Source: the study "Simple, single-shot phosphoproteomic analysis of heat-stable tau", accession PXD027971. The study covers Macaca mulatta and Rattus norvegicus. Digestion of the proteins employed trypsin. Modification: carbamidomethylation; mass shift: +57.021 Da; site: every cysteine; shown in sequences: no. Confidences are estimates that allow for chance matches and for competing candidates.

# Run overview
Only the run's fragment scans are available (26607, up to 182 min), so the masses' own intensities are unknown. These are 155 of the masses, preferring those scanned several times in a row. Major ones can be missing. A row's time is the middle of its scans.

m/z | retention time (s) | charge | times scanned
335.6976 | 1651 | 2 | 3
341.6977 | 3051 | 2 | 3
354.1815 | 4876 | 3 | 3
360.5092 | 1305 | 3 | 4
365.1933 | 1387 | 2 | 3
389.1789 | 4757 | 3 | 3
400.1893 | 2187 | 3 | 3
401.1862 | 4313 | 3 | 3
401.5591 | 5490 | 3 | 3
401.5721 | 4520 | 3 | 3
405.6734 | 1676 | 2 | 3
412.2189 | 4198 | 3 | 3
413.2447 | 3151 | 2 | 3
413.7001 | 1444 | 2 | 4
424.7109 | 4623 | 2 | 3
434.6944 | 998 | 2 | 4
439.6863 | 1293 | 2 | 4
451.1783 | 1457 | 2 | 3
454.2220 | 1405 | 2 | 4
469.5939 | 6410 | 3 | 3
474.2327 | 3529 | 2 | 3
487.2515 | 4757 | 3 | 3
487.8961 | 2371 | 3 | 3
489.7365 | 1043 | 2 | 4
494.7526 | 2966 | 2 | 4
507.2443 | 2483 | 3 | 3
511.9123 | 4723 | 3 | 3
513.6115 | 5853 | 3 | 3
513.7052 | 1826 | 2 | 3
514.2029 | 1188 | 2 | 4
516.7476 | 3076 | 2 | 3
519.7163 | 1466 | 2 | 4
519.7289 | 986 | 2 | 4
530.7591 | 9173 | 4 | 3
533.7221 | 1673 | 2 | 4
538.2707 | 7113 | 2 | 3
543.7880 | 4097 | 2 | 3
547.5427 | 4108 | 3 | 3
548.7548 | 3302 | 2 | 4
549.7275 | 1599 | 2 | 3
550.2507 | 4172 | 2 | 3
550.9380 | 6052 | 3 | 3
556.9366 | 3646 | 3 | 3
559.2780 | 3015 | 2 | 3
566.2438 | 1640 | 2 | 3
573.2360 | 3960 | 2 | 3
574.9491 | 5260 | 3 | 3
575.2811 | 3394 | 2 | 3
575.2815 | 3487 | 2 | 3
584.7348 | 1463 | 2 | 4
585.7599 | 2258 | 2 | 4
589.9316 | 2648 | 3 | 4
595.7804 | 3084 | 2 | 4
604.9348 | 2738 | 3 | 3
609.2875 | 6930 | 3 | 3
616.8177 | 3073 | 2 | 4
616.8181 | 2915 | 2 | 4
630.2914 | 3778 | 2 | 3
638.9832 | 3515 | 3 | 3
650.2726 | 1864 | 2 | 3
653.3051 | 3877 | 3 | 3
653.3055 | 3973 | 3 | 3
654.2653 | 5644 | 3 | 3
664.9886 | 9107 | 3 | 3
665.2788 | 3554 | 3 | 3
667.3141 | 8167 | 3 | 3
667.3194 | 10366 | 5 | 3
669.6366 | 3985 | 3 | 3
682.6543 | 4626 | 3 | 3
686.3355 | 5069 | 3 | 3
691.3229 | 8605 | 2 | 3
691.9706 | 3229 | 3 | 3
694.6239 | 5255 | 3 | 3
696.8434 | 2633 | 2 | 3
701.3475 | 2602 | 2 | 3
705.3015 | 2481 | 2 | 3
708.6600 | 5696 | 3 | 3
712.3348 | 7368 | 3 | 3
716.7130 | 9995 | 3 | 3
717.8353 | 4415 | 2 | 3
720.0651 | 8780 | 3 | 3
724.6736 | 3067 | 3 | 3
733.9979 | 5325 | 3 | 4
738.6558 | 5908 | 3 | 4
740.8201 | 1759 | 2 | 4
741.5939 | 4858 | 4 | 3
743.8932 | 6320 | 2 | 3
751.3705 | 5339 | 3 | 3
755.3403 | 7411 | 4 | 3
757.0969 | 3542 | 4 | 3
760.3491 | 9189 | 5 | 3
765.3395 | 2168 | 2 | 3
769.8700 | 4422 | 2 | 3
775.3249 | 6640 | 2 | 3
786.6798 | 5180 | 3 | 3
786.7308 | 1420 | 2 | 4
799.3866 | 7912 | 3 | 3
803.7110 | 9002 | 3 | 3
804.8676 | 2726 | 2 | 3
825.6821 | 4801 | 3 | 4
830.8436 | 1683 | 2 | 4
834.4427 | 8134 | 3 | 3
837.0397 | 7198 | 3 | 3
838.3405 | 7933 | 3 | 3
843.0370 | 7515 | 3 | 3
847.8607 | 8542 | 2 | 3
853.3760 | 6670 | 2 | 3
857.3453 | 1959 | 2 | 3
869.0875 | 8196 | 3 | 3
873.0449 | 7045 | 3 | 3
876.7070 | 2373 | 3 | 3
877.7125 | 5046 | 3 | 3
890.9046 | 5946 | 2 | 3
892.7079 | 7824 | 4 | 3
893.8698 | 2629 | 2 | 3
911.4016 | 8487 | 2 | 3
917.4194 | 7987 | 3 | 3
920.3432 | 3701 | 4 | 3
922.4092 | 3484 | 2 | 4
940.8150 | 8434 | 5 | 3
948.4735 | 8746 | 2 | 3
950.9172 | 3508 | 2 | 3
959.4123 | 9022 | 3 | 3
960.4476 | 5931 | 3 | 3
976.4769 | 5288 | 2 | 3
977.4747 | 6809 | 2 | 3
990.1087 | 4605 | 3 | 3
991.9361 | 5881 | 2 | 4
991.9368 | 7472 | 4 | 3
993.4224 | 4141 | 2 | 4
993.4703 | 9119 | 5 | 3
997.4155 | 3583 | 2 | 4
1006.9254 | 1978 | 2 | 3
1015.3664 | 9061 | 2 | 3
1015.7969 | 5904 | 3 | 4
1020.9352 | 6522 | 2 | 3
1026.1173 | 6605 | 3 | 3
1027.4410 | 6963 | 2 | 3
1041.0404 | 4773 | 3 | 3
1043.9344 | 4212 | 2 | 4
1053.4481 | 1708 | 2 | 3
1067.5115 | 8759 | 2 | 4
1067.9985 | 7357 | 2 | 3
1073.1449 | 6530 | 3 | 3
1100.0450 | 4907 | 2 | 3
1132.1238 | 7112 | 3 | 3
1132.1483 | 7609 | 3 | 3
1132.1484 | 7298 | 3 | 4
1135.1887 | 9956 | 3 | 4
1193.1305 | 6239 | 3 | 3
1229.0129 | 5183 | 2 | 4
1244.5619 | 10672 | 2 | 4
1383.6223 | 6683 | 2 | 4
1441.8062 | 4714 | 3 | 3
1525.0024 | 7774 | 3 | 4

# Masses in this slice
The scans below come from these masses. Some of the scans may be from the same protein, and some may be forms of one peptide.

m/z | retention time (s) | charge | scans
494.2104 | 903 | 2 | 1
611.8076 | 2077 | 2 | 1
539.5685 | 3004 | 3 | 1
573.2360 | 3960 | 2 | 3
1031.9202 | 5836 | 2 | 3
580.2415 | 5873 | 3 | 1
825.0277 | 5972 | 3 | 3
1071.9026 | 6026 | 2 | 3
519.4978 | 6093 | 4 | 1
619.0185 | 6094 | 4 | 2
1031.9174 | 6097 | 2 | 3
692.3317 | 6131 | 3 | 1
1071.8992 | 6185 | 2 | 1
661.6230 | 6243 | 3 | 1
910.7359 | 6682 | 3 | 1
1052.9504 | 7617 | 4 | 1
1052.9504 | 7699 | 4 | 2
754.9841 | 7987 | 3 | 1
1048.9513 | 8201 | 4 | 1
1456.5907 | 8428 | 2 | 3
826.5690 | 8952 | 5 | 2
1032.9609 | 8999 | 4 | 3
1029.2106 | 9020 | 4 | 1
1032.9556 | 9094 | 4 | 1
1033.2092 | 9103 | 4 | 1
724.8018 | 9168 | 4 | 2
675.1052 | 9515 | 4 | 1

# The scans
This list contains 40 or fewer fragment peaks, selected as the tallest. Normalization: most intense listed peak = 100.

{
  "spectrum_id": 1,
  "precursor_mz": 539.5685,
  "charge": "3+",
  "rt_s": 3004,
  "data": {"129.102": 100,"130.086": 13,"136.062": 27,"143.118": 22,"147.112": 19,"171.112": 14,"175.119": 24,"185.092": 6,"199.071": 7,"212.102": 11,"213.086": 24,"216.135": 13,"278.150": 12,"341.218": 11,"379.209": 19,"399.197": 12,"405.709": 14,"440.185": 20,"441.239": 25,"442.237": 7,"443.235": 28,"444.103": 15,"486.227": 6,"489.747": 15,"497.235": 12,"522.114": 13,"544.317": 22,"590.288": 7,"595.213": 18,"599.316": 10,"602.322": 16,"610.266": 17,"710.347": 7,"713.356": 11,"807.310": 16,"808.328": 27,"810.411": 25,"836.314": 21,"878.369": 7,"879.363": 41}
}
ID: SKS[Phospho]PDPDPNLSHDK
P(correct): 98%
Fragment ions:
y1-H2O: 129.102
y7: 810.411
y1: 147.112
b5: 595.213
y7²⁺: 405.709
b2: 216.135
y1-NH3: 130.086
y3: 399.197
b5-H3PO4: 497.235
y6: 713.356
y5: 599.316
y4: 486.227

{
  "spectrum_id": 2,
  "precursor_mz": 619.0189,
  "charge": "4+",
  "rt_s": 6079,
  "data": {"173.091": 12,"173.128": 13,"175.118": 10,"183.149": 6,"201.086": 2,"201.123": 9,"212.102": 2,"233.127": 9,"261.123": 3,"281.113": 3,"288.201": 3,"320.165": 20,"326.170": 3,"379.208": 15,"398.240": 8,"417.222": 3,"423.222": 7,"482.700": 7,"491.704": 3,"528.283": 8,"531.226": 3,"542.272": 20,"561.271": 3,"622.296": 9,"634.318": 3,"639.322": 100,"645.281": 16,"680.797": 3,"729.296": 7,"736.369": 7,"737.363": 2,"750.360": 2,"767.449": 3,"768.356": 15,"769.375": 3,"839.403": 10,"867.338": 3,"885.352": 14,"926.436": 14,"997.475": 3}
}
ID: TAACHTSSS[Phospho]PPIDAASAEPYGFR
P(correct): 70%
Close rivals: TAACHTSS[Phospho]SPPIDAASAEPYGFR, probability 25%
Positional isomers that this scan does not fully resolve.
Fragment ions, taking the likeliest candidate:
y5: 639.322
y5²⁺: 320.165
y4: 542.272
y3: 379.208
b9-H3PO4: 885.352
y8: 926.436
b2: 173.091
y7: 839.403
y1: 175.118
y5-NH3: 622.296
internal PY-CO: 233.127
b7: 729.296
internal PPID: 423.222
b10-H3PO4²⁺: 491.704
internal PID: 326.170
internal PY: 261.123
y9: 997.475
y6-H2O: 750.360
internal AE: 201.086

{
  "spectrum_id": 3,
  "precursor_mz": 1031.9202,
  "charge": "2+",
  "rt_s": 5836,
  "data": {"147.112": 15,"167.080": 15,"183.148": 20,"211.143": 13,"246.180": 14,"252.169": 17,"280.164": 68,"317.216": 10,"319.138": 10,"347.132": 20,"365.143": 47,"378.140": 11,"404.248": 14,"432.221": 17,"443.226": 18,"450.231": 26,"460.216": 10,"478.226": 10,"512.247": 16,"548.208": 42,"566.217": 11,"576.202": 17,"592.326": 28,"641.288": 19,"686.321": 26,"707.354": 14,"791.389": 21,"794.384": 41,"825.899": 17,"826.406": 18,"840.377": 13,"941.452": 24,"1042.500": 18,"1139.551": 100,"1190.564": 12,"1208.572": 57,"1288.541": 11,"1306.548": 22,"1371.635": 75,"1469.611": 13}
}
ID: ESS[Phospho]PLYS[Phospho]PTFSDSTSAVK
P(correct): 75%
Close rivals: ES[Phospho]SPLYS[Phospho]PTFSDSTSAVK, probability 20%
Positional isomers that this scan does not fully resolve.
Fragment ions, taking the likeliest candidate:
y11: 1139.551
y13-H3PO4: 1371.635
y12-H3PO4: 1208.572
y8: 794.384
y6: 592.326
y13-H3PO4²⁺: 686.321
y9: 941.452
y12: 1306.548
y15-H3PO4²⁺: 791.389
internal PL-CO: 183.148
y10: 1042.500
b5-H2O: 576.202
y1: 147.112
y2: 246.180
y7: 707.354
y4: 404.248
y13: 1469.611
internal PL: 211.143
y15²⁺: 840.377
y12-H2O: 1288.541
internal S[Phospho]PL: 378.140
y3: 317.216

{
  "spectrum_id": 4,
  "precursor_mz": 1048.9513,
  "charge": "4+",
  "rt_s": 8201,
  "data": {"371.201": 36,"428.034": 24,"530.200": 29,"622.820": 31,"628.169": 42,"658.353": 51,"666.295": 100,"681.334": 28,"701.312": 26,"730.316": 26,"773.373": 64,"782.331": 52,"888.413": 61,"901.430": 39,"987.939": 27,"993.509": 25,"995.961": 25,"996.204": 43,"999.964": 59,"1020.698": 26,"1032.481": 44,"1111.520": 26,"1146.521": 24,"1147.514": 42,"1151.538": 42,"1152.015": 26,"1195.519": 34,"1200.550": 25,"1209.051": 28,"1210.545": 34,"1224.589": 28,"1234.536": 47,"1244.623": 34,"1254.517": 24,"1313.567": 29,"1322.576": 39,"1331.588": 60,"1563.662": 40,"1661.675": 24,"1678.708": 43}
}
ID: QS[Phospho]PDHPTVGAGVLHITENGPTEVDYS[Phospho]PSDMQDSSLSHK
P(correct): 75%
Close rivals: QSPDHPT[Phospho]VGAGVLHITENGPTEVDYS[Phospho]PSDMQDSSLSHK, probability 10%; another sequence or form, probability 15%
Positional isomers that this scan does not fully resolve.
Fragment ions, taking the likeliest candidate:
y12²⁺: 666.295
y7: 773.373
y12: 1331.588
y14-H3PO4²⁺: 782.331
y6: 658.353
y11: 1234.536
y9: 1032.481
y15-H3PO4: 1678.708
b5-NH3: 628.169
y10: 1147.514
y14-H3PO4: 1563.662
b13-NH3: 1322.576
y8: 901.430
y3: 371.201
y12-H2O: 1313.567
b23²⁺: 1209.051
b14-NH3²⁺: 730.316
b19²⁺: 995.961
b23-NH3²⁺: 1200.550
y14: 1661.675

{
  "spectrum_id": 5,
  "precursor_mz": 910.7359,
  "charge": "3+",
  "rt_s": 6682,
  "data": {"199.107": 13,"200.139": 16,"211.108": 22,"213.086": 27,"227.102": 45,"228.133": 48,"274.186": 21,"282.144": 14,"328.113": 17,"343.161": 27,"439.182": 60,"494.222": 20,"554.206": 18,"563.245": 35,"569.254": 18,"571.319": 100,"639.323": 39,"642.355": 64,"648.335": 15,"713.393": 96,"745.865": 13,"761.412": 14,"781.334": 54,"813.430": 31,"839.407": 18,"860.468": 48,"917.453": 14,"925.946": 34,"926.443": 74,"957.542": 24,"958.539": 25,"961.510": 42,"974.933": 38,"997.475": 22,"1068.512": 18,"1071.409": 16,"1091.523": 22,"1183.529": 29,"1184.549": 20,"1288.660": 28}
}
ID: EKTAACHTSSS[Phospho]PPIDAASAEPYGFR
P(correct): 45%
Close rivals: EKT[Phospho]AACHTSSSPPIDAASAEPYGFR, probability 15%; EKTAACHTSS[Phospho]SPPIDAASAEPYGFR, probability 10%; EKTAACHTS[Phospho]SSPPIDAASAEPYGFR, probability 10%; another sequence or form, probability 20%
Positional isomers that this scan does not fully resolve.
Fragment ions, taking the likeliest candidate:
y8: 926.443
b7-NH3: 781.334
y5: 639.323
y11: 1183.529
y9: 997.475
y7: 839.407
y10: 1068.512
y14²⁺: 745.865
Further peaks fit a co-eluting peptide: NLDPDPEPPS[Phospho]PDSPTETFAAPAEVR (3+, m/z 910.40): b2 228.133, y2 274.186, b3 343.161, y5 571.319, y6 642.355, y7 713.393, y8 860.468, y9 961.510, y12 1288.660

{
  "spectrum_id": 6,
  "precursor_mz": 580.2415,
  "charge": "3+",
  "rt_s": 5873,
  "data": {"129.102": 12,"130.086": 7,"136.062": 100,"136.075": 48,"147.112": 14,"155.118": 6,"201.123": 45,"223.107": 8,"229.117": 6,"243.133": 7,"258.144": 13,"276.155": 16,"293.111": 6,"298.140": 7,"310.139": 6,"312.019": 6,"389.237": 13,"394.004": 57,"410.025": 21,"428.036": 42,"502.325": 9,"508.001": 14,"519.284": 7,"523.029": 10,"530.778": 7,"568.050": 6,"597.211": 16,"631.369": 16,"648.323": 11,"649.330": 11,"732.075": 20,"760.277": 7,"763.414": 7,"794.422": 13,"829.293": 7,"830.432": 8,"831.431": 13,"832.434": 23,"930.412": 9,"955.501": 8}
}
ID: T[Phospho]PEDGDYSYEIIEK
P(correct): 95%
Fragment ions:
Y immonium: 136.075
b6-H3PO4: 597.211
y5: 631.369
y2: 276.155
y1: 147.112
y2-H2O: 258.144
y6: 794.422
y3: 389.237
y1-H2O: 129.102
y4: 502.325
internal YEII: 519.284
y1-NH3: 130.086
b7-H3PO4: 760.277
b3-H3PO4: 310.139

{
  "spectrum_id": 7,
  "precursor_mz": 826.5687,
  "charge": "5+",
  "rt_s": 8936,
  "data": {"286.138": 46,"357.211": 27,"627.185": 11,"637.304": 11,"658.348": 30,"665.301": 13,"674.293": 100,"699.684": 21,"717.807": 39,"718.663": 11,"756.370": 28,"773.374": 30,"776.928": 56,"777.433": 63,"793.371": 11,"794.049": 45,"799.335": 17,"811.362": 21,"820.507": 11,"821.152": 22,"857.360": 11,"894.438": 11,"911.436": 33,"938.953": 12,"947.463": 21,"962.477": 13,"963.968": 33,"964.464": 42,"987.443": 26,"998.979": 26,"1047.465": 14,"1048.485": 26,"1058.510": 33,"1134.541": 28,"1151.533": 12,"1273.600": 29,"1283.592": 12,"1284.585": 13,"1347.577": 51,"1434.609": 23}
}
ID: QS[Phospho]PDHPTVGAGVLHITENGPTEVDYSPSDM[Oxidation]QDSSLSHK
P(correct): 45%
Close rivals: QSPDHPTVGAGVLHITENGPT[Phospho]EVDYSPSDM[Oxidation]QDSSLSHK, probability 5%; another sequence or form, probability 50%
Positional isomers that this scan does not fully resolve.
Fragment ions, taking the likeliest candidate:
y12²⁺: 674.293
y12: 1347.577
y13²⁺: 717.807
y6: 658.348
y7: 773.374
b19-NH3²⁺: 987.443
y13: 1434.609
y14²⁺: 799.335
b5-H2O: 627.185

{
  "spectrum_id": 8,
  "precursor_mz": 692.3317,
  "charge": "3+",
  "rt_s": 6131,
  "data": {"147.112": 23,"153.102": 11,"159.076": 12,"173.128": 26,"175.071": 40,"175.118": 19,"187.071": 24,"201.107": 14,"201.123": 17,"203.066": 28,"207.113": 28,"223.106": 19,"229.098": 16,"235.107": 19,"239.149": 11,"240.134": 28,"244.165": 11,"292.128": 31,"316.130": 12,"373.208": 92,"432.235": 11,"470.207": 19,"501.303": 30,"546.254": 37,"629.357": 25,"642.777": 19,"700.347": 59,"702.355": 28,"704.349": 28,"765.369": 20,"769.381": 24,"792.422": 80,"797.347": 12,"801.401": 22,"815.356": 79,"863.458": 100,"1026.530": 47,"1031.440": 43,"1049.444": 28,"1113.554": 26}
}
ID: DSGGKTPGDFSYAYQKPEK
P(correct): 99%
Fragment ions:
y7: 863.458
y3: 373.208
y6: 792.422
b9: 815.356
y8: 1026.530
b11-H2O: 1031.440
a2: 175.071
b6: 546.254
internal YQ: 292.128
y4: 501.303
b11: 1049.444
internal FS-CO: 207.113
b2: 203.066
y9: 1113.554
y5: 629.357
y1: 147.112
y13²⁺: 765.369
internal FS: 235.107
b5²⁺: 223.106
b9-H2O: 797.347
y7²⁺: 432.235

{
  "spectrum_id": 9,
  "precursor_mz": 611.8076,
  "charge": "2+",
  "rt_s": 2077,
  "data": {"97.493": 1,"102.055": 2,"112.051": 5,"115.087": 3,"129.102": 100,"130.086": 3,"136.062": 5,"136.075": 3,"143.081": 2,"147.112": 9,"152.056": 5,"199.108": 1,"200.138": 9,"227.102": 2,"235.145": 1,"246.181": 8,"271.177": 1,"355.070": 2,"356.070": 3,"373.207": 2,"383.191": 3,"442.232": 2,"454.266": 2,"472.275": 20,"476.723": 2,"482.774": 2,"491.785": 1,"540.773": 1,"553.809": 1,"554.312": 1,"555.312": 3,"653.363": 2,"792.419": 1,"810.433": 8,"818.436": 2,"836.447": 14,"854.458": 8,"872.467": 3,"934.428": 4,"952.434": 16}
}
ID: AAKPTTT[Phospho]PEVK
P(correct): 90%
Close rivals: AAKPTT[Phospho]TPEVK, probability 5%
Positional isomers that this scan does not fully resolve.
Fragment ions, taking the likeliest candidate:
y1-H2O: 129.102
y4: 472.275
y8: 952.434
y1: 147.112
y2: 246.181
y8-H3PO4: 854.458
y8-H2O: 934.428
y1-NH3: 130.086
y5-H3PO4: 555.312
a2: 115.087
b2: 143.081
y4-H2O: 454.266
y8²⁺: 476.723
b7-H3PO4: 653.363
E immonium: 102.055
y9²⁺: 540.773
b3: 271.177
b5²⁺: 235.145
y9-H3PO4²⁺: 491.785

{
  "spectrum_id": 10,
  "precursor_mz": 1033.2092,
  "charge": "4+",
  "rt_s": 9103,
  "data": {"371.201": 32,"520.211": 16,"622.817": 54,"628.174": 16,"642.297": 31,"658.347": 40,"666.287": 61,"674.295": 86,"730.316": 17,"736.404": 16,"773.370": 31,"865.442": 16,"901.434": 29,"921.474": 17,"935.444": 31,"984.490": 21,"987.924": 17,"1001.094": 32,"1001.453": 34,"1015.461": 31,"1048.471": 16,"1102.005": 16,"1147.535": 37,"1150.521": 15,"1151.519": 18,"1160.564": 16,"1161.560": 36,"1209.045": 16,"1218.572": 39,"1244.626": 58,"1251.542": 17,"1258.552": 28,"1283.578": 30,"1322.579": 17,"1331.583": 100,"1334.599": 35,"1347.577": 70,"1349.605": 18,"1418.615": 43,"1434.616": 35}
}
ID: QS[Phospho]PDHPTVGAGVLHITENGPTEVDYSPSDM[Oxidation]QDSSLSHK with an M+1 precursor
P(correct): 50%
Close rivals: another sequence or form, probability 50%
Fragment ions:
y12²⁺: 674.295
y12: 1347.577
y6: 658.347
y13: 1434.616
y27³⁺: 1001.453
y3: 371.201
y12-CH4SO²⁺: 642.297
y7: 773.370
y12-CH4SO: 1283.578
y8: 901.434
b14-NH3²⁺: 730.316
b13-NH3: 1322.579
b5-NH3: 628.174
y9: 1048.471
b23²⁺: 1209.045
b22-H2O²⁺: 1150.521

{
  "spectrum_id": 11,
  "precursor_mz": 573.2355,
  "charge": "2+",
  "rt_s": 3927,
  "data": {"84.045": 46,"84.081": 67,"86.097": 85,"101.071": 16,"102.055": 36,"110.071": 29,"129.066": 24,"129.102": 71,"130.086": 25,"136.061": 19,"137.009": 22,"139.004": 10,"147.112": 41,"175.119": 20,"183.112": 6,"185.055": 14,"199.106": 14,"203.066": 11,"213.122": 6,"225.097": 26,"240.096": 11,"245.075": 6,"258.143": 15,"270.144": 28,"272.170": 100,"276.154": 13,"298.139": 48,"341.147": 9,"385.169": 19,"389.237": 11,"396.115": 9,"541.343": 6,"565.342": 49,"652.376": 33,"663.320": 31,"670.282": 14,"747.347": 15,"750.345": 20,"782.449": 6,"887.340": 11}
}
ID: S[Phospho]DISPLT[Phospho]PR
P(correct): 99%
Fragment ions:
y2: 272.170
L/I immonium: 86.097
y5-H3PO4: 565.342
b3-H3PO4: 298.139
y6-H3PO4: 652.376
y5: 663.320
y6: 750.345
y1: 175.119
b4-H3PO4: 385.169
b2-H3PO4: 185.055
b3: 396.115

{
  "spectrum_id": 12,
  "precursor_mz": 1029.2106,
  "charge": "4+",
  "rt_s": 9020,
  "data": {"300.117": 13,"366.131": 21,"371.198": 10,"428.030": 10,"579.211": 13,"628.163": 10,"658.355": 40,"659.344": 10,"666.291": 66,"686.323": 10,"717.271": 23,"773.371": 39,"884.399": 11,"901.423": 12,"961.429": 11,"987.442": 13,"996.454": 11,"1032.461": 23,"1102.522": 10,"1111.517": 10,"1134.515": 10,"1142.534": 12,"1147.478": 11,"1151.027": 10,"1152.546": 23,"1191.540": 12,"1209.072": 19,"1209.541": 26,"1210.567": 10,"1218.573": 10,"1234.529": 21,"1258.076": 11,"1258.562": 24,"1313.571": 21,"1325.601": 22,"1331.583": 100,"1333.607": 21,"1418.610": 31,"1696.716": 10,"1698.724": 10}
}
ID: QS[Phospho]PDHPTVGAGVLHITENGPTEVDYSPSDMQDSSLSHK with an M+1 precursor
P(correct): 60%
Close rivals: QSPDHPT[Phospho]VGAGVLHITEN[Deamidated]GPTEVDYSPSDMQDSSLSHK, probability 15%; QSPDHPT[Phospho]VGAGVLHITENGPTEVDYSPSDMQDSSLSHK with an M+1 precursor, probability 5%; another sequence or form, probability 20%
Fragment ions, taking the likeliest candidate:
y12: 1331.583
y12²⁺: 666.291
y6: 658.355
y7: 773.371
y13: 1418.610
y9: 1032.461
y12-H2O: 1313.571
y11: 1234.529
b23²⁺: 1209.072
internal PSD: 300.117
b19-NH3²⁺: 987.442
y8: 901.423
y21²⁺: 1147.478
b24-NH3²⁺: 1258.076
y8-NH3: 884.399
b22-NH3²⁺: 1151.027
y3: 371.198
b5-NH3: 628.163
y15: 1696.716

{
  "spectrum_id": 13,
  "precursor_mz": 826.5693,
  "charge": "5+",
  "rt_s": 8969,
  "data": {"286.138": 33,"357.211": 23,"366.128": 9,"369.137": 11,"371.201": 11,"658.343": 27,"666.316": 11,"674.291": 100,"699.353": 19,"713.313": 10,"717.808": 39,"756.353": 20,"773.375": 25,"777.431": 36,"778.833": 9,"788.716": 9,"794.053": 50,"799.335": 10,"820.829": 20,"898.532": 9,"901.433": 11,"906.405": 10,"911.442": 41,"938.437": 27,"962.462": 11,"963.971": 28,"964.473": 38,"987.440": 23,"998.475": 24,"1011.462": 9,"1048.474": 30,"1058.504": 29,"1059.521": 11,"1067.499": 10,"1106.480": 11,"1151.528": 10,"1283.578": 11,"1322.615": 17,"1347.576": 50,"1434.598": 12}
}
ID: QS[Phospho]PDHPTVGAGVLHITENGPTEVDYSPSDM[Oxidation]QDSSLSHK
P(correct): 35%
Close rivals: QSPDHPTVGAGVLHITENGPT[Phospho]EVDYSPSDM[Oxidation]QDSSLSHK, probability 5%; QSPDHPT[Phospho]VGAGVLHITENGPTEVDYSPSDM[Oxidation]QDSSLSHK, probability 5%; QSPDHPTVGAGVLHIT[Phospho]ENGPTEVDYSPSDM[Oxidation]QDSSLSHK, probability 5%; another sequence or form, probability 50%
Positional isomers that this scan does not fully resolve.
Fragment ions, taking the likeliest candidate:
y12²⁺: 674.291
y12: 1347.576
y13²⁺: 717.808
y9: 1048.474
y6: 658.343
y7: 773.375
b19-NH3²⁺: 987.440
y7-NH3: 756.353
y13: 1434.598
y8: 901.433
y3: 371.201
y12-CH4SO: 1283.578
y14²⁺: 799.335
internal DYS: 366.128

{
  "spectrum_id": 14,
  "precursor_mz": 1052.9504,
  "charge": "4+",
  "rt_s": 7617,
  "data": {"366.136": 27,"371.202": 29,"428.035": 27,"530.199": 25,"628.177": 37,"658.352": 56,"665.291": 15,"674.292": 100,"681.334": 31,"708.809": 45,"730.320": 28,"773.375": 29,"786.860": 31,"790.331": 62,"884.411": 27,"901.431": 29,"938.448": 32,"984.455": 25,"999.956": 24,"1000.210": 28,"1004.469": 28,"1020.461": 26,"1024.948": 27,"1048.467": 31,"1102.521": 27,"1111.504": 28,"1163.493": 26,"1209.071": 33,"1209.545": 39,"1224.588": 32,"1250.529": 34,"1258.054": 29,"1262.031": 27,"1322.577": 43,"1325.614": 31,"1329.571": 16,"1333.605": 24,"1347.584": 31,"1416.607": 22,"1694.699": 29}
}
ID: QS[Phospho]PDHPTVGAGVLHITENGPTEVDYS[Phospho]PSDM[Oxidation]QDSSLSHK
P(correct): 80%
Close rivals: another sequence or form, probability 20%
Fragment ions:
y12²⁺: 674.292
y14-H3PO4²⁺: 790.331
y6: 658.352
y13-H3PO4²⁺: 708.809
b13-NH3: 1322.577
b5-NH3: 628.177
y11: 1250.529
b23²⁺: 1209.071
y12: 1347.584
y9: 1048.467
b15-NH3²⁺: 786.860
b24-NH3²⁺: 1258.054
y3: 371.202
y8: 901.431
y7: 773.375
y15-H3PO4: 1694.699
b14-NH3²⁺: 730.320
y8-NH3: 884.411
y10: 1163.493
y13-H3PO4: 1416.607
y12-H2O: 1329.571
y12-H2O²⁺: 665.291

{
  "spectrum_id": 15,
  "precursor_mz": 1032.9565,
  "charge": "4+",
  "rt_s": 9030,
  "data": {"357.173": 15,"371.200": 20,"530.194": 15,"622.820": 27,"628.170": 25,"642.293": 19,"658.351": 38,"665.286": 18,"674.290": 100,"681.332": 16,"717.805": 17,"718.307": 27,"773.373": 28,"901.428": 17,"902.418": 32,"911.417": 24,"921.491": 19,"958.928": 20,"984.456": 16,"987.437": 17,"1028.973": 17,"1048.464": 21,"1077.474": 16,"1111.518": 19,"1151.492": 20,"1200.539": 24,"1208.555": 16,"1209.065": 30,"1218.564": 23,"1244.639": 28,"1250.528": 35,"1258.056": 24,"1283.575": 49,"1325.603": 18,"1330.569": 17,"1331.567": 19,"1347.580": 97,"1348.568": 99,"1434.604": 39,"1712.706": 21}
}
ID: QS[Phospho]PDHPTVGAGVLHITENGPTEVDYSPSDM[Oxidation]QDSSLSHK
P(correct): 55%
Close rivals: another sequence or form, probability 45%
Fragment ions:
y12²⁺: 674.290
y12: 1347.580
y12-CH4SO: 1283.575
y13: 1434.604
y6: 658.351
y11: 1250.528
b23²⁺: 1209.065
y7: 773.373
y13²⁺+i: 718.307
b5-NH3: 628.170
b23-NH3²⁺: 1200.539
b24-NH3²⁺: 1258.056
y15: 1712.706
y9: 1048.464
y3: 371.200
b18-NH3²⁺: 958.928
y12-CH4SO²⁺: 642.293
y12-H2O²⁺: 665.286
b19-NH3²⁺: 987.437
y13²⁺: 717.805
y8: 901.428

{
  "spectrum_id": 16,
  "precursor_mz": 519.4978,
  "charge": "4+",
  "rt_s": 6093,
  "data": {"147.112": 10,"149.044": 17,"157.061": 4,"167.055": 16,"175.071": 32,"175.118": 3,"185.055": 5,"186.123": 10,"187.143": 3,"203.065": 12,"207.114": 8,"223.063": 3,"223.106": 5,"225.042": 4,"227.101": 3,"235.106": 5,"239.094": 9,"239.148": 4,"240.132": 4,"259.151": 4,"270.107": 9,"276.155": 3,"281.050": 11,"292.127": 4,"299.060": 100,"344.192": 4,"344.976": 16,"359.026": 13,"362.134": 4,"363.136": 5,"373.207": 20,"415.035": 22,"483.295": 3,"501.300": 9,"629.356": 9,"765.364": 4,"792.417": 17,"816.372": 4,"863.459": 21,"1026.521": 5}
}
Same neutral mass as scan 8, in a different charge state. Recurring here: scan 8's y1, y3, y4, y5, y6, y7, y8 and y13²⁺.
ID: DSGGKTPGDFSYAYQKPEK
P(correct): 99%
Fragment ions:
a2: 175.071
y7: 863.459
y3: 373.207
y6: 792.417
b2: 203.065
y1: 147.112
y4: 501.300
internal PGD: 270.107
y5: 629.356
b2-H2O: 185.055
y8: 1026.521
b5²⁺: 223.106
y13²⁺: 765.364
internal GGKT: 344.192
y2: 276.155
y4-H2O: 483.295

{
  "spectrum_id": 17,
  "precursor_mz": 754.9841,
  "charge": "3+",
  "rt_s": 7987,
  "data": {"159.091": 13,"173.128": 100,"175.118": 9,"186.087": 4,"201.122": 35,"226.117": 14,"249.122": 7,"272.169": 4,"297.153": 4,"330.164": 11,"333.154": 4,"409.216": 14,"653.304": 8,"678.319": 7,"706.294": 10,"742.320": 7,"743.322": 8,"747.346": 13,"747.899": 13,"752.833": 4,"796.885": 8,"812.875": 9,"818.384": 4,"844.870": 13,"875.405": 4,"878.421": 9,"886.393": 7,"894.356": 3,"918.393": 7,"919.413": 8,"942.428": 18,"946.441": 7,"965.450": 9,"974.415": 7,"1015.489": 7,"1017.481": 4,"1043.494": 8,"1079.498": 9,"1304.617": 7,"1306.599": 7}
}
ID: SIEFGQES[Phospho]PEHSLAM[Oxidation]DFSR
P(correct): 99%
Fragment ions:
a2: 173.128
b2: 201.122
y8: 942.428
y3: 409.216
y15-H3PO4²⁺: 844.870
b3: 330.164
y1: 175.118
y9: 1079.498
y11²⁺: 653.304
y6: 742.320
y16-H3PO4²⁺: 918.393
y6-CH4SO: 678.319
y9-CH4SO: 1015.489
internal FGQ: 333.154
internal GQ: 186.087

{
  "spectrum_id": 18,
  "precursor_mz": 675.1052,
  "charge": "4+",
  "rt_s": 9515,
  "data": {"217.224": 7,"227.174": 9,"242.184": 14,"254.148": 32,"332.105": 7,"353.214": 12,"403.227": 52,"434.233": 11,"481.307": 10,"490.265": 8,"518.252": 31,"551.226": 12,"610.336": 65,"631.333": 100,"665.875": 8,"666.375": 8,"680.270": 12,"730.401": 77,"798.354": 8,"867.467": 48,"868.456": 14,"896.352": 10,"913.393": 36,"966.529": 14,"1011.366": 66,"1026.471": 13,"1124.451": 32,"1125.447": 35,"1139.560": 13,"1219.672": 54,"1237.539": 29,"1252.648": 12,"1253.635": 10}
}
ID: RS[Phospho]QVETDDLILKPGVVHVIDIDR
P(correct): 98%
Fragment ions:
y5: 631.333
y6: 730.401
b8: 1011.366
y11²⁺: 610.336
y11: 1219.672
y3: 403.227
y7: 867.467
b8-H3PO4: 913.393
b9+i: 1125.447
b9: 1124.451
internal PGV: 254.148
y4: 518.252
b10: 1237.539
y8: 966.529
internal LK: 242.184
b10-H3PO4: 1139.560
b9-H3PO4: 1026.471
b5: 680.270
internal PGVV: 353.214
b11-H3PO4: 1252.648
b4: 551.226
y7²⁺: 434.233
b7: 896.352
b22-NH3²⁺: 1253.635
internal LI: 227.174
y12-NH3²⁺+i: 666.375
y12-NH3²⁺: 665.875
internal TDD: 332.105

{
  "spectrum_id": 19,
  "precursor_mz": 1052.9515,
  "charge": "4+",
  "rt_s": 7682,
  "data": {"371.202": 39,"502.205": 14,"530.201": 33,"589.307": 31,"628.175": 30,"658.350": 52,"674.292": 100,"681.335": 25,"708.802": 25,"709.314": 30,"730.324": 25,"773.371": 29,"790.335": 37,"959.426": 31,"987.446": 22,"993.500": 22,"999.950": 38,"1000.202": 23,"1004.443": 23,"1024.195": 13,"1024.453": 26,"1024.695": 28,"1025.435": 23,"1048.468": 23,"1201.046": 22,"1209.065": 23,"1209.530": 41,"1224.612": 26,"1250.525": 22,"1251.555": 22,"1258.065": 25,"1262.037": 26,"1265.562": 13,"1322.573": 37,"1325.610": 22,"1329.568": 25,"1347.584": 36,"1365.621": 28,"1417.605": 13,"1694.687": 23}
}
ID: QS[Phospho]PDHPTVGAGVLHITENGPTEVDYS[Phospho]PSDM[Oxidation]QDSSLSHK
P(correct): 55%
Close rivals: another sequence or form, probability 45%
Fragment ions:
y12²⁺: 674.292
y6: 658.350
y3: 371.202
b13-NH3: 1322.573
y14-H3PO4²⁺: 790.335
y12: 1347.584
b5-NH3: 628.175
y7: 773.371
b14-NH3²⁺: 730.324
y13-H3PO4²⁺: 708.802
y12-H2O: 1329.568
b24-NH3²⁺: 1258.065
b23²⁺: 1209.065
y15-H3PO4: 1694.687
y9: 1048.468
b19-NH3²⁺: 987.446
y11: 1250.525

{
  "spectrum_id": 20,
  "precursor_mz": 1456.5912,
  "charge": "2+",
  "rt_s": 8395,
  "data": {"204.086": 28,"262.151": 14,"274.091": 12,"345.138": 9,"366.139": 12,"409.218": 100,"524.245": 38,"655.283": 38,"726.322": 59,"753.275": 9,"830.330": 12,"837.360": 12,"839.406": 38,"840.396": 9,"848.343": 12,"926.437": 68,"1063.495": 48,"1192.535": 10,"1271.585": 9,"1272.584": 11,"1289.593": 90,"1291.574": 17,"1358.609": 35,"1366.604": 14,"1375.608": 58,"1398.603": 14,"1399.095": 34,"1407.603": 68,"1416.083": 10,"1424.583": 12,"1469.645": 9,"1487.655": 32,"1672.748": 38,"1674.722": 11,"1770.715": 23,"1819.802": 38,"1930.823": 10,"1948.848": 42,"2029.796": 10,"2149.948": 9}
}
ID: SEQSSM[Oxidation]SIEFGQES[Phospho]PEHSLAMDFSR
P(correct): 99%
Fragment ions:
y3: 409.218
y11: 1289.593
y8: 926.437
precursor-H3PO4²⁺: 1407.603
y6: 726.322
y9: 1063.495
y17-H3PO4: 1948.848
y16-H3PO4: 1819.802
y15-H3PO4: 1672.748
y5: 655.283
y7: 839.406
y4: 524.245
y12-H3PO4: 1358.609
y13-H3PO4: 1487.655
y15: 1770.715
y2: 262.151
precursor-CH4SO²⁺: 1424.583
b8-H2O: 848.343
y11-H2O+i: 1272.584
y10: 1192.535
y17-NH3: 2029.796
b7: 753.275
y11-H2O: 1271.585
b3: 345.138

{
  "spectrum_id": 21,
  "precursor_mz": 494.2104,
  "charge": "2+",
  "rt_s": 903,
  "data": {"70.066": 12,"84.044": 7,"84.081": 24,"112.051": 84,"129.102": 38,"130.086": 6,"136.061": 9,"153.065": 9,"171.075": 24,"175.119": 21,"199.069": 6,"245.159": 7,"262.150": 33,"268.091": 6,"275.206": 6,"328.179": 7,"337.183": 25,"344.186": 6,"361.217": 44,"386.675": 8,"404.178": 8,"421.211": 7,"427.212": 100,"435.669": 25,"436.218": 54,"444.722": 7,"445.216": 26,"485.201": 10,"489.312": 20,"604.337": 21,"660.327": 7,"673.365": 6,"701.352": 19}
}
ID: ESS[Phospho]DKVSR
P(correct): 95%
Fragment ions:
y3: 361.217
y2: 262.150
precursor-H3PO4²⁺: 445.216
y6-H3PO4²⁺: 337.183
K-NH3 immonium: 84.081
y5: 604.337
y1: 175.119
y4: 489.312
precursor-H2O²⁺: 485.201
y4²⁺: 245.159
E-H2O immonium: 84.044
y6-H3PO4: 673.365
b2-H2O: 199.069

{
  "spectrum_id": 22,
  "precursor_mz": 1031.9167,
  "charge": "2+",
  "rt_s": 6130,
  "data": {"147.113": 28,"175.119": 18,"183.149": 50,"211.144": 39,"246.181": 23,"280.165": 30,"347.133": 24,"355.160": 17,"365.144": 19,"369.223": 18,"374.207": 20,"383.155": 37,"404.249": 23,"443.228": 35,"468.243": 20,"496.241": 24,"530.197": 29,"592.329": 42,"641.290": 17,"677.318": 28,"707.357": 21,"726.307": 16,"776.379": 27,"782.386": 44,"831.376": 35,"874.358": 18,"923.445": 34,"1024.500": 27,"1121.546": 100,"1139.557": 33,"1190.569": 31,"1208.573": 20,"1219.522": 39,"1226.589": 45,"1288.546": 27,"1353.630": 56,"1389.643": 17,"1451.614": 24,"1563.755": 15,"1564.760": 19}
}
ID: ESSPLYS[Phospho]PTFS[Phospho]DSTSAVK
P(correct): 98%
Fragment ions:
y11-H3PO4: 1121.546
internal PL-CO: 183.149
y6: 592.329
internal PL: 211.144
y11: 1219.522
b4-H2O: 383.155
y15-H3PO4²⁺: 831.376
y9-H3PO4: 923.445
y1: 147.113
b6: 677.318
y12-H3PO4: 1288.546
y8-H3PO4: 776.379
y10-H3PO4: 1024.500
y13-H3PO4: 1451.614
b5-H2O: 496.241
y2: 246.181
y4: 404.249
y7: 707.357
internal PLY: 374.207
y8: 874.358
y13-H3PO4²⁺: 726.307

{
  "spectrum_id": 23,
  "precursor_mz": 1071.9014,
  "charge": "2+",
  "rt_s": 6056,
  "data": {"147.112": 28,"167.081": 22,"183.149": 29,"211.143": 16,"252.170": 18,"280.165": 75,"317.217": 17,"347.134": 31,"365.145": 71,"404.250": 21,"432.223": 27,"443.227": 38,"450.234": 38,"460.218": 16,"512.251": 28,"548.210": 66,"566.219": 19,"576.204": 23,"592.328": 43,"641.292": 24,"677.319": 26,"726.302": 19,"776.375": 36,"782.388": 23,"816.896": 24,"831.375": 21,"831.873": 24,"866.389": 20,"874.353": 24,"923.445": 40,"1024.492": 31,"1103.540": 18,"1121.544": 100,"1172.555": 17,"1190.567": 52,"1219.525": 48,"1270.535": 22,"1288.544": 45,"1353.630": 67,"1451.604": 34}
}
Relative to scan 22, the neutral mass is about 79.97 Da heavier. Recurring here: scan 22's y1, y4, y6, y8 and y11.
ID: ESS[Phospho]PLYS[Phospho]PTFS[Phospho]DSTSAVK
P(correct): 70%
Close rivals: ES[Phospho]SPLYS[Phospho]PTFS[Phospho]DSTSAVK, probability 20%
Positional isomers that this scan does not fully resolve.
Fragment ions, taking the likeliest candidate:
y11-H3PO4: 1121.544
y11: 1219.525
y12-H3PO4: 1288.544
y6: 592.328
y9-H3PO4: 923.445
y8-H3PO4: 776.375
y13-H3PO4: 1451.604
y10-H3PO4: 1024.492
y1: 147.112
y8: 874.353
y15-H3PO4²⁺+i: 831.873
b5-H2O: 576.204
y4: 404.250
y15-H3PO4²⁺: 831.375
y13-H3PO4²⁺: 726.302
y3: 317.217

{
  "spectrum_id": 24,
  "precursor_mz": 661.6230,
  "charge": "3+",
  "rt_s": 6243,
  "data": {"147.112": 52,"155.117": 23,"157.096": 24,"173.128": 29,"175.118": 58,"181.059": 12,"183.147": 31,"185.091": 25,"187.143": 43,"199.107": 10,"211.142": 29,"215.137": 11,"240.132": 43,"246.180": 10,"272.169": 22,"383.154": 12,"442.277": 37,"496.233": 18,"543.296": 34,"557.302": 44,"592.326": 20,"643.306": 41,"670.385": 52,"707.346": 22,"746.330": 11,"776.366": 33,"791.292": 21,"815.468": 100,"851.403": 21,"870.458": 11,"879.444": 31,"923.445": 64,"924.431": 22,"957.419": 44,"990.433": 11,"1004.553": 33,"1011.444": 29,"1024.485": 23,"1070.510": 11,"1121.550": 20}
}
Relative to scan 22, this peptide measures about 79.97 Da lighter. The peaks in common include scan 22's y1, y2, y6 and y7.
ID: ESSPLYSPTFS[Phospho]DSTSAVK
P(correct): 85%
Close rivals: another sequence or form, probability 15%
Fragment ions:
y9-H3PO4: 923.445
y1: 147.112
y8-H3PO4: 776.366
y10-H3PO4: 1024.485
y7: 707.346
y6: 592.326
y11-H3PO4: 1121.550
b5-H2O: 496.233
b4-H2O: 383.154
b7-H2O: 746.330
y2: 246.180

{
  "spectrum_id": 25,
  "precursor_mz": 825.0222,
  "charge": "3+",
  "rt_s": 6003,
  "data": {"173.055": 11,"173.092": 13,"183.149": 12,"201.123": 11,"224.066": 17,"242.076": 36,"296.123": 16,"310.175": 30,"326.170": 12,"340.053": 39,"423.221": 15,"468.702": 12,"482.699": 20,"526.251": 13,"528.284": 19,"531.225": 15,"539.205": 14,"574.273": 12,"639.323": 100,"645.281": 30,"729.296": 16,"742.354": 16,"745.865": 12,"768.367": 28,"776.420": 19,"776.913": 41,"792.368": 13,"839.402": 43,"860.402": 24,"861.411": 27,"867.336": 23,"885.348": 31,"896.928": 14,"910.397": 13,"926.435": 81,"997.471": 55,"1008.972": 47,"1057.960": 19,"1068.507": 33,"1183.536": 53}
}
ID: TAACHTSSS[Phospho]PPIDAASAEPYGFR
P(correct): 65%
Close rivals: TAACHTSS[Phospho]SPPIDAASAEPYGFR, probability 20%; another sequence or form, probability 15%
Positional isomers that this scan does not fully resolve.
Fragment ions, taking the likeliest candidate:
y5: 639.323
y8: 926.435
y9: 997.471
y11: 1183.536
y7: 839.402
y10: 1068.507
b9-H3PO4: 885.348
y6: 768.367
b7: 729.296
internal PPID: 423.221
b2: 173.092
precursor-H3PO4³⁺: 792.368
y14²⁺: 745.865
internal PID: 326.170

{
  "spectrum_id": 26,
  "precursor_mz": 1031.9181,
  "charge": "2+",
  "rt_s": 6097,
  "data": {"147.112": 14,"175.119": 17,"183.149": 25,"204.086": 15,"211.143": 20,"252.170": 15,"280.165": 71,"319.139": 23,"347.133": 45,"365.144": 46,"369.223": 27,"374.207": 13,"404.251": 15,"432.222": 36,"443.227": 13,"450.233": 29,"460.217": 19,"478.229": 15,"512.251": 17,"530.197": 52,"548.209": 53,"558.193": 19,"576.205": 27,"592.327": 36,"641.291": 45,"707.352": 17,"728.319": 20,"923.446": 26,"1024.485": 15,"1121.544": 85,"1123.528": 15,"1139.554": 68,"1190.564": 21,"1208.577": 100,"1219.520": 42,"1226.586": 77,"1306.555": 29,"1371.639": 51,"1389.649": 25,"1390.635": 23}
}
Same precursor as scan 22. A modification may sit on another residue here, which would move the fragments between the two sites. The peaks in common include scan 22's y1, y4, y6, y7 and y11.
ID: ESS[Phospho]PLYSPTFS[Phospho]DSTSAVK
P(correct): 70%
Close rivals: ES[Phospho]SPLYSPTFS[Phospho]DSTSAVK, probability 20%
Positional isomers that this scan does not fully resolve.
Fragment ions, taking the likeliest candidate:
y12-H3PO4: 1208.577
y11-H3PO4: 1121.544
y13-H3PO4: 1371.639
y11: 1219.520
y6: 592.327
y12: 1306.555
b5-H2O: 576.205
y9-H3PO4: 923.446
y7: 707.352
y4: 404.251
y10-H3PO4: 1024.485
y1: 147.112
internal PLY: 374.207

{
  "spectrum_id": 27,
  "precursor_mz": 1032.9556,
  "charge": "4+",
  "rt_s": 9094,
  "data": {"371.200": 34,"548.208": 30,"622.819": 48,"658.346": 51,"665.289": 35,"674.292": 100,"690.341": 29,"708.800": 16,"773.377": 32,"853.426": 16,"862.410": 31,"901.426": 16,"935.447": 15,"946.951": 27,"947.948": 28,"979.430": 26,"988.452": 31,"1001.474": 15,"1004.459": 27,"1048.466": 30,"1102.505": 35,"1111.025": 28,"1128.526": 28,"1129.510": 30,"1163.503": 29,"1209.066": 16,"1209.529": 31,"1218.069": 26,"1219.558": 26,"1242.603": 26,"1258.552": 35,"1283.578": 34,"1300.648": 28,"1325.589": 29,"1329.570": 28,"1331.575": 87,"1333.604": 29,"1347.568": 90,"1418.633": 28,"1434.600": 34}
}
ID: QSPDHPTVGAGVLHITENGPTEVDYS[Phospho]PSDM[Oxidation]QDSSLSHK
P(correct): 30%
Close rivals: QSPDHPTVGAGVLHIT[Phospho]ENGPTEVDYSPSDM[Oxidation]QDSSLSHK, probability 15%; QSPDHPTVGAGVLHITENGPT[Phospho]EVDYSPSDM[Oxidation]QDSSLSHK, probability 5%; another sequence or form, probability 50%
Positional isomers that this scan does not fully resolve.
Fragment ions, taking the likeliest candidate:
y12²⁺: 674.292
y12: 1347.568
y6: 658.346
y12-H2O²⁺: 665.289
y12-CH4SO: 1283.578
y3: 371.200
y7: 773.377
b8: 862.410
b5-NH3: 548.208
y9: 1048.466
b12-NH3: 1129.510
y10: 1163.503
b14-NH3²⁺: 690.341
y12-H2O: 1329.570
b12-H2O: 1128.526
b22-NH3²⁺: 1111.025
b19-H2O²⁺: 946.951
b13-NH3: 1242.603
b24-NH3²⁺: 1218.069
y8: 901.426
y13-H3PO4²⁺: 708.800

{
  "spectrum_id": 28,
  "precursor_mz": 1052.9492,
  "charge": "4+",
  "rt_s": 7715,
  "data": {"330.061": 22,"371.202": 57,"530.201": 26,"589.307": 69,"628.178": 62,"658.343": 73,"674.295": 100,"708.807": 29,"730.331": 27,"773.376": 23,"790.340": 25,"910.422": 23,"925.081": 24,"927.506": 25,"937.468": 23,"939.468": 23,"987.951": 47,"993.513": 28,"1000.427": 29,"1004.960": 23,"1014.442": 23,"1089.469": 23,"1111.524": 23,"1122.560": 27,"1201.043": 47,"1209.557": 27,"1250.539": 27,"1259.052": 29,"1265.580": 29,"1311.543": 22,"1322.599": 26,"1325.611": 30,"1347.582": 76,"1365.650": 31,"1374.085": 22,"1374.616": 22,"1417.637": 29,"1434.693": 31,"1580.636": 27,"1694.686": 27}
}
ID: QS[Phospho]PDHPTVGAGVLHITENGPTEVDYS[Phospho]PSDM[Oxidation]QDSSLSHK
P(correct): 85%
Close rivals: another sequence or form, probability 15%
Fragment ions:
y12²⁺: 674.295
y12: 1347.582
y6: 658.343
b5-NH3: 628.178
y3: 371.202
y13-H3PO4²⁺: 708.807
y11: 1250.539
b21³⁺: 730.331
y15-H3PO4: 1694.686
y14-H3PO4²⁺: 790.340
b17²⁺: 910.422
y7: 773.376
y20-H3PO4²⁺: 1089.469

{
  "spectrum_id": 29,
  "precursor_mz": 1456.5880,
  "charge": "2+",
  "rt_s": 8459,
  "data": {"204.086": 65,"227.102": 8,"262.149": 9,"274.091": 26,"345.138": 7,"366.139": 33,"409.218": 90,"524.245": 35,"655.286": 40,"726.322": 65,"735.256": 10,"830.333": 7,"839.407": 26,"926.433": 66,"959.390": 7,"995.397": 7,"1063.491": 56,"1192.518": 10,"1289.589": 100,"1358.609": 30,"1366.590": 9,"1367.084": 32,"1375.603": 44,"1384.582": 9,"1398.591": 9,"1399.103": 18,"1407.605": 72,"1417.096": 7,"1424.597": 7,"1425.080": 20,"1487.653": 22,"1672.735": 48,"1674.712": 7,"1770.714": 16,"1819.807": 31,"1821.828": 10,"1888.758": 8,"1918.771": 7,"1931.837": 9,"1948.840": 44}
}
The same precursor as scan 20. Shared peaks include that scan's y5, y6, y7, y8, y9, y10, y11 and y15.
ID: SEQSSM[Oxidation]SIEFGQES[Phospho]PEHSLAMDFSR
P(correct): 99%
Fragment ions:
y11: 1289.589
y3: 409.218
precursor-H3PO4²⁺: 1407.605
y8: 926.433
y6: 726.322
y9: 1063.491
y15-H3PO4: 1672.735
y17-H3PO4: 1948.840
y5: 655.286
y4: 524.245
y16-H3PO4: 1819.807
y12-H3PO4: 1358.609
y7: 839.407
y13-H3PO4: 1487.653
y15: 1770.714
b7-H2O: 735.256
y10: 1192.518
y2: 262.149
internal PE: 227.102
b17-H3PO4: 1888.758
b9: 995.397
b3: 345.138
y16²⁺: 959.390

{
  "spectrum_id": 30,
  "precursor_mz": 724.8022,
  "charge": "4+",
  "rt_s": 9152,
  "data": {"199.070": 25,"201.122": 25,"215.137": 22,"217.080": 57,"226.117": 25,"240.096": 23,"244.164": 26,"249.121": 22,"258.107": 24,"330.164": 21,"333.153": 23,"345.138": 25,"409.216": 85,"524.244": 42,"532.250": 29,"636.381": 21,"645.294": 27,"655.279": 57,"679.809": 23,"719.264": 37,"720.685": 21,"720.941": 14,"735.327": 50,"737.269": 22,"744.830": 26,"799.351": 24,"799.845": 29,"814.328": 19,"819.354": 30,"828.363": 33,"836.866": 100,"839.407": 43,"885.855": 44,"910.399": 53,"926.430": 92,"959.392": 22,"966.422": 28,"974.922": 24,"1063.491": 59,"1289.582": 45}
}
Compared with scan 29, the neutral mass is about 15.98 Da lighter. Recurring here: that scan's y3, y4, y5, y7, y8, y9, y11 and y16²⁺.
ID: SEQSSMSIEFGQES[Phospho]PEHSLAMDFSR
P(correct): 99%
Fragment ions:
y15-H3PO4²⁺: 836.866
y8: 926.430
y3: 409.216
y9: 1063.491
b2: 217.080
y5: 655.279
y16-H3PO4²⁺: 910.399
y11: 1289.582
y15²⁺: 885.855
y7: 839.407
y4: 524.244
b7-H2O: 719.264
y9²⁺: 532.250
y11²⁺: 645.294
b3: 345.138
internal SI: 201.122
b2-H2O: 199.070
internal EQ: 258.107
y17-H3PO4²⁺: 974.922
internal FGQ: 333.153
y12-H3PO4²⁺: 679.809
internal EQ-H2O: 240.096
b7: 737.269
y16²⁺: 959.392
internal SIE: 330.164

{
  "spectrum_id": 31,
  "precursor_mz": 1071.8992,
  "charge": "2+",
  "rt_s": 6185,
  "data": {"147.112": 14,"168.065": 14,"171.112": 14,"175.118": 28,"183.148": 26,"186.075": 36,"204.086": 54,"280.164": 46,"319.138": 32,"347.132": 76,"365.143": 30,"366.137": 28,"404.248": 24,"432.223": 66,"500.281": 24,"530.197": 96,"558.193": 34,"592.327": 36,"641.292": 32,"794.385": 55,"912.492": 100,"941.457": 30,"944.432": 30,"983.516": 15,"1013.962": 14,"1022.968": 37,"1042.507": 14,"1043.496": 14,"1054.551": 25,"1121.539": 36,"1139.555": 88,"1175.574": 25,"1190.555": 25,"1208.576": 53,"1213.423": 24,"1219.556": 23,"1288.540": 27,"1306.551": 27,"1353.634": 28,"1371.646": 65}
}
Compared with scan 22, this peptide measures about 79.97 Da heavier. The peaks in common include that scan's y1, y4 and y6.
ID: ES[Phospho]S[Phospho]PLYS[Phospho]PTFSDSTSAVK
P(correct): 98%
Fragment ions:
y11: 1139.555
y13-H3PO4: 1371.646
y8: 794.385
y12-H3PO4: 1208.576
y6: 592.327
y11-H2O: 1121.539
y9: 941.457
y12-H2O: 1288.540
y12: 1306.551
y4: 404.248
y1: 147.112
y10: 1042.507

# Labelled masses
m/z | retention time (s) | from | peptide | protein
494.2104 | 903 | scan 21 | ESS[Phospho]DKVSR | Microtubule-associated protein 1B (G7MU92)
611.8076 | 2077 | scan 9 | AAKPTTT[Phospho]PEVK (site uncertain) | Microtubule-associated protein 1B (G7MU92)
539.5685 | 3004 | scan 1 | SKS[Phospho]PDPDPNLSHDK | SYNPO2
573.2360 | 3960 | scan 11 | S[Phospho]DISPLT[Phospho]PR | Microtubule-associated protein 1B (G7MU92)
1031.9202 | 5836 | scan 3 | ESS[Phospho]PLYS[Phospho]PTFSDSTSAVK (site uncertain) | Microtubule-associated protein 1B (G7MU92)
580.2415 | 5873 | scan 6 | T[Phospho]PEDGDYSYEIIEK | Microtubule-associated protein 1B (G7MU92)
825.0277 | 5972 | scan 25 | TAACHTSSS[Phospho]PPIDAASAEPYGFR (site uncertain) | Microtubule-associated protein 1B (G7MU92)
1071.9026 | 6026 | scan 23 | ESS[Phospho]PLYS[Phospho]PTFS[Phospho]DSTSAVK (site uncertain) | Microtubule-associated protein 1B (G7MU92)
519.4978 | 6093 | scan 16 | DSGGKTPGDFSYAYQKPEK | Microtubule-associated protein 1B (G7MU92)
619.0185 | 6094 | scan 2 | TAACHTSSS[Phospho]PPIDAASAEPYGFR (site uncertain) | Microtubule-associated protein 1B (G7MU92)
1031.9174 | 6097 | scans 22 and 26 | ESSPLYS[Phospho]PTFS[Phospho]DSTSAVK | Microtubule-associated protein 1B (G7MU92)
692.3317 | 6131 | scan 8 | DSGGKTPGDFSYAYQKPEK | Microtubule-associated protein 1B (G7MU92)
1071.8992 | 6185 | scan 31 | ES[Phospho]S[Phospho]PLYS[Phospho]PTFSDSTSAVK | Microtubule-associated protein 1B (G7MU92)
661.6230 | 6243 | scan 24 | ESSPLYSPTFS[Phospho]DSTSAVK | Microtubule-associated protein 1B (G7MU92)
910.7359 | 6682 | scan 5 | EKTAACHTSSS[Phospho]PPIDAASAEPYGFR (site uncertain) | Microtubule-associated protein 1B (G7MU92)
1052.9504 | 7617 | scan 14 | QS[Phospho]PDHPTVGAGVLHITENGPTEVDYS[Phospho]PSDM[Oxidation]QDSSLSHK (uncertain) | Microtubule-associated protein 1B (G7MU92), if the peptide is right
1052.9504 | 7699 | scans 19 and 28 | QS[Phospho]PDHPTVGAGVLHITENGPTEVDYS[Phospho]PSDM[Oxidation]QDSSLSHK | Microtubule-associated protein 1B (G7MU92)
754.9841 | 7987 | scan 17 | SIEFGQES[Phospho]PEHSLAM[Oxidation]DFSR | Microtubule-associated protein 1B (G7MU92)
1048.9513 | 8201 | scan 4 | QS[Phospho]PDHPTVGAGVLHITENGPTEVDYS[Phospho]PSDMQDSSLSHK (site uncertain) | Microtubule-associated protein 1B (G7MU92)
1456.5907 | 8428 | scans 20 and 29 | SEQSSM[Oxidation]SIEFGQES[Phospho]PEHSLAMDFSR | Microtubule-associated protein 1B (G7MU92)
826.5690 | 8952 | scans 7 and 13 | QS[Phospho]PDHPTVGAGVLHITENGPTEVDYSPSDM[Oxidation]QDSSLSHK (only a guess) | Microtubule-associated protein 1B (G7MU92), if the peptide is right
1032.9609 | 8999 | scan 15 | QS[Phospho]PDHPTVGAGVLHITENGPTEVDYSPSDM[Oxidation]QDSSLSHK (uncertain) | Microtubule-associated protein 1B (G7MU92), if the peptide is right
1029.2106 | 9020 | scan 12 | QS[Phospho]PDHPTVGAGVLHITENGPTEVDYSPSDMQDSSLSHK with an M+1 precursor (uncertain) | Microtubule-associated protein 1B (G7MU92), if the peptide is right
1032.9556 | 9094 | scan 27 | QSPDHPTVGAGVLHITENGPTEVDYS[Phospho]PSDM[Oxidation]QDSSLSHK (only a guess) | Microtubule-associated protein 1B (G7MU92), if the peptide is right
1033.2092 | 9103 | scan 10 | QS[Phospho]PDHPTVGAGVLHITENGPTEVDYSPSDM[Oxidation]QDSSLSHK with an M+1 precursor (uncertain) | Microtubule-associated protein 1B (G7MU92), if the peptide is right
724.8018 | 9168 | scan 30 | SEQSSMSIEFGQES[Phospho]PEHSLAMDFSR | Microtubule-associated protein 1B (G7MU92)
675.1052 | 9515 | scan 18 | RS[Phospho]QVETDDLILKPGVVHVIDIDR | Aquaporin-4 (A0A8J8YNJ5)

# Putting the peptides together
- Scans 2, 3, 4, 5, 6, 8, 9, 11, 16, 17, 20, 21, 22, 23, 24, 25, 26, 28, 29, 30 and 31: 11 peptides of Microtubule-associated protein 1B (EGK_16567, G7MU92). These scans cover residues 1640-1702, 1782-1833, 1859-1877, 1932-1945, 2279-2286 and 2299-2309 of its 2468 residues. Scans 7, 10, 12, 13, 14, 15, 19 and 27 may belong here too.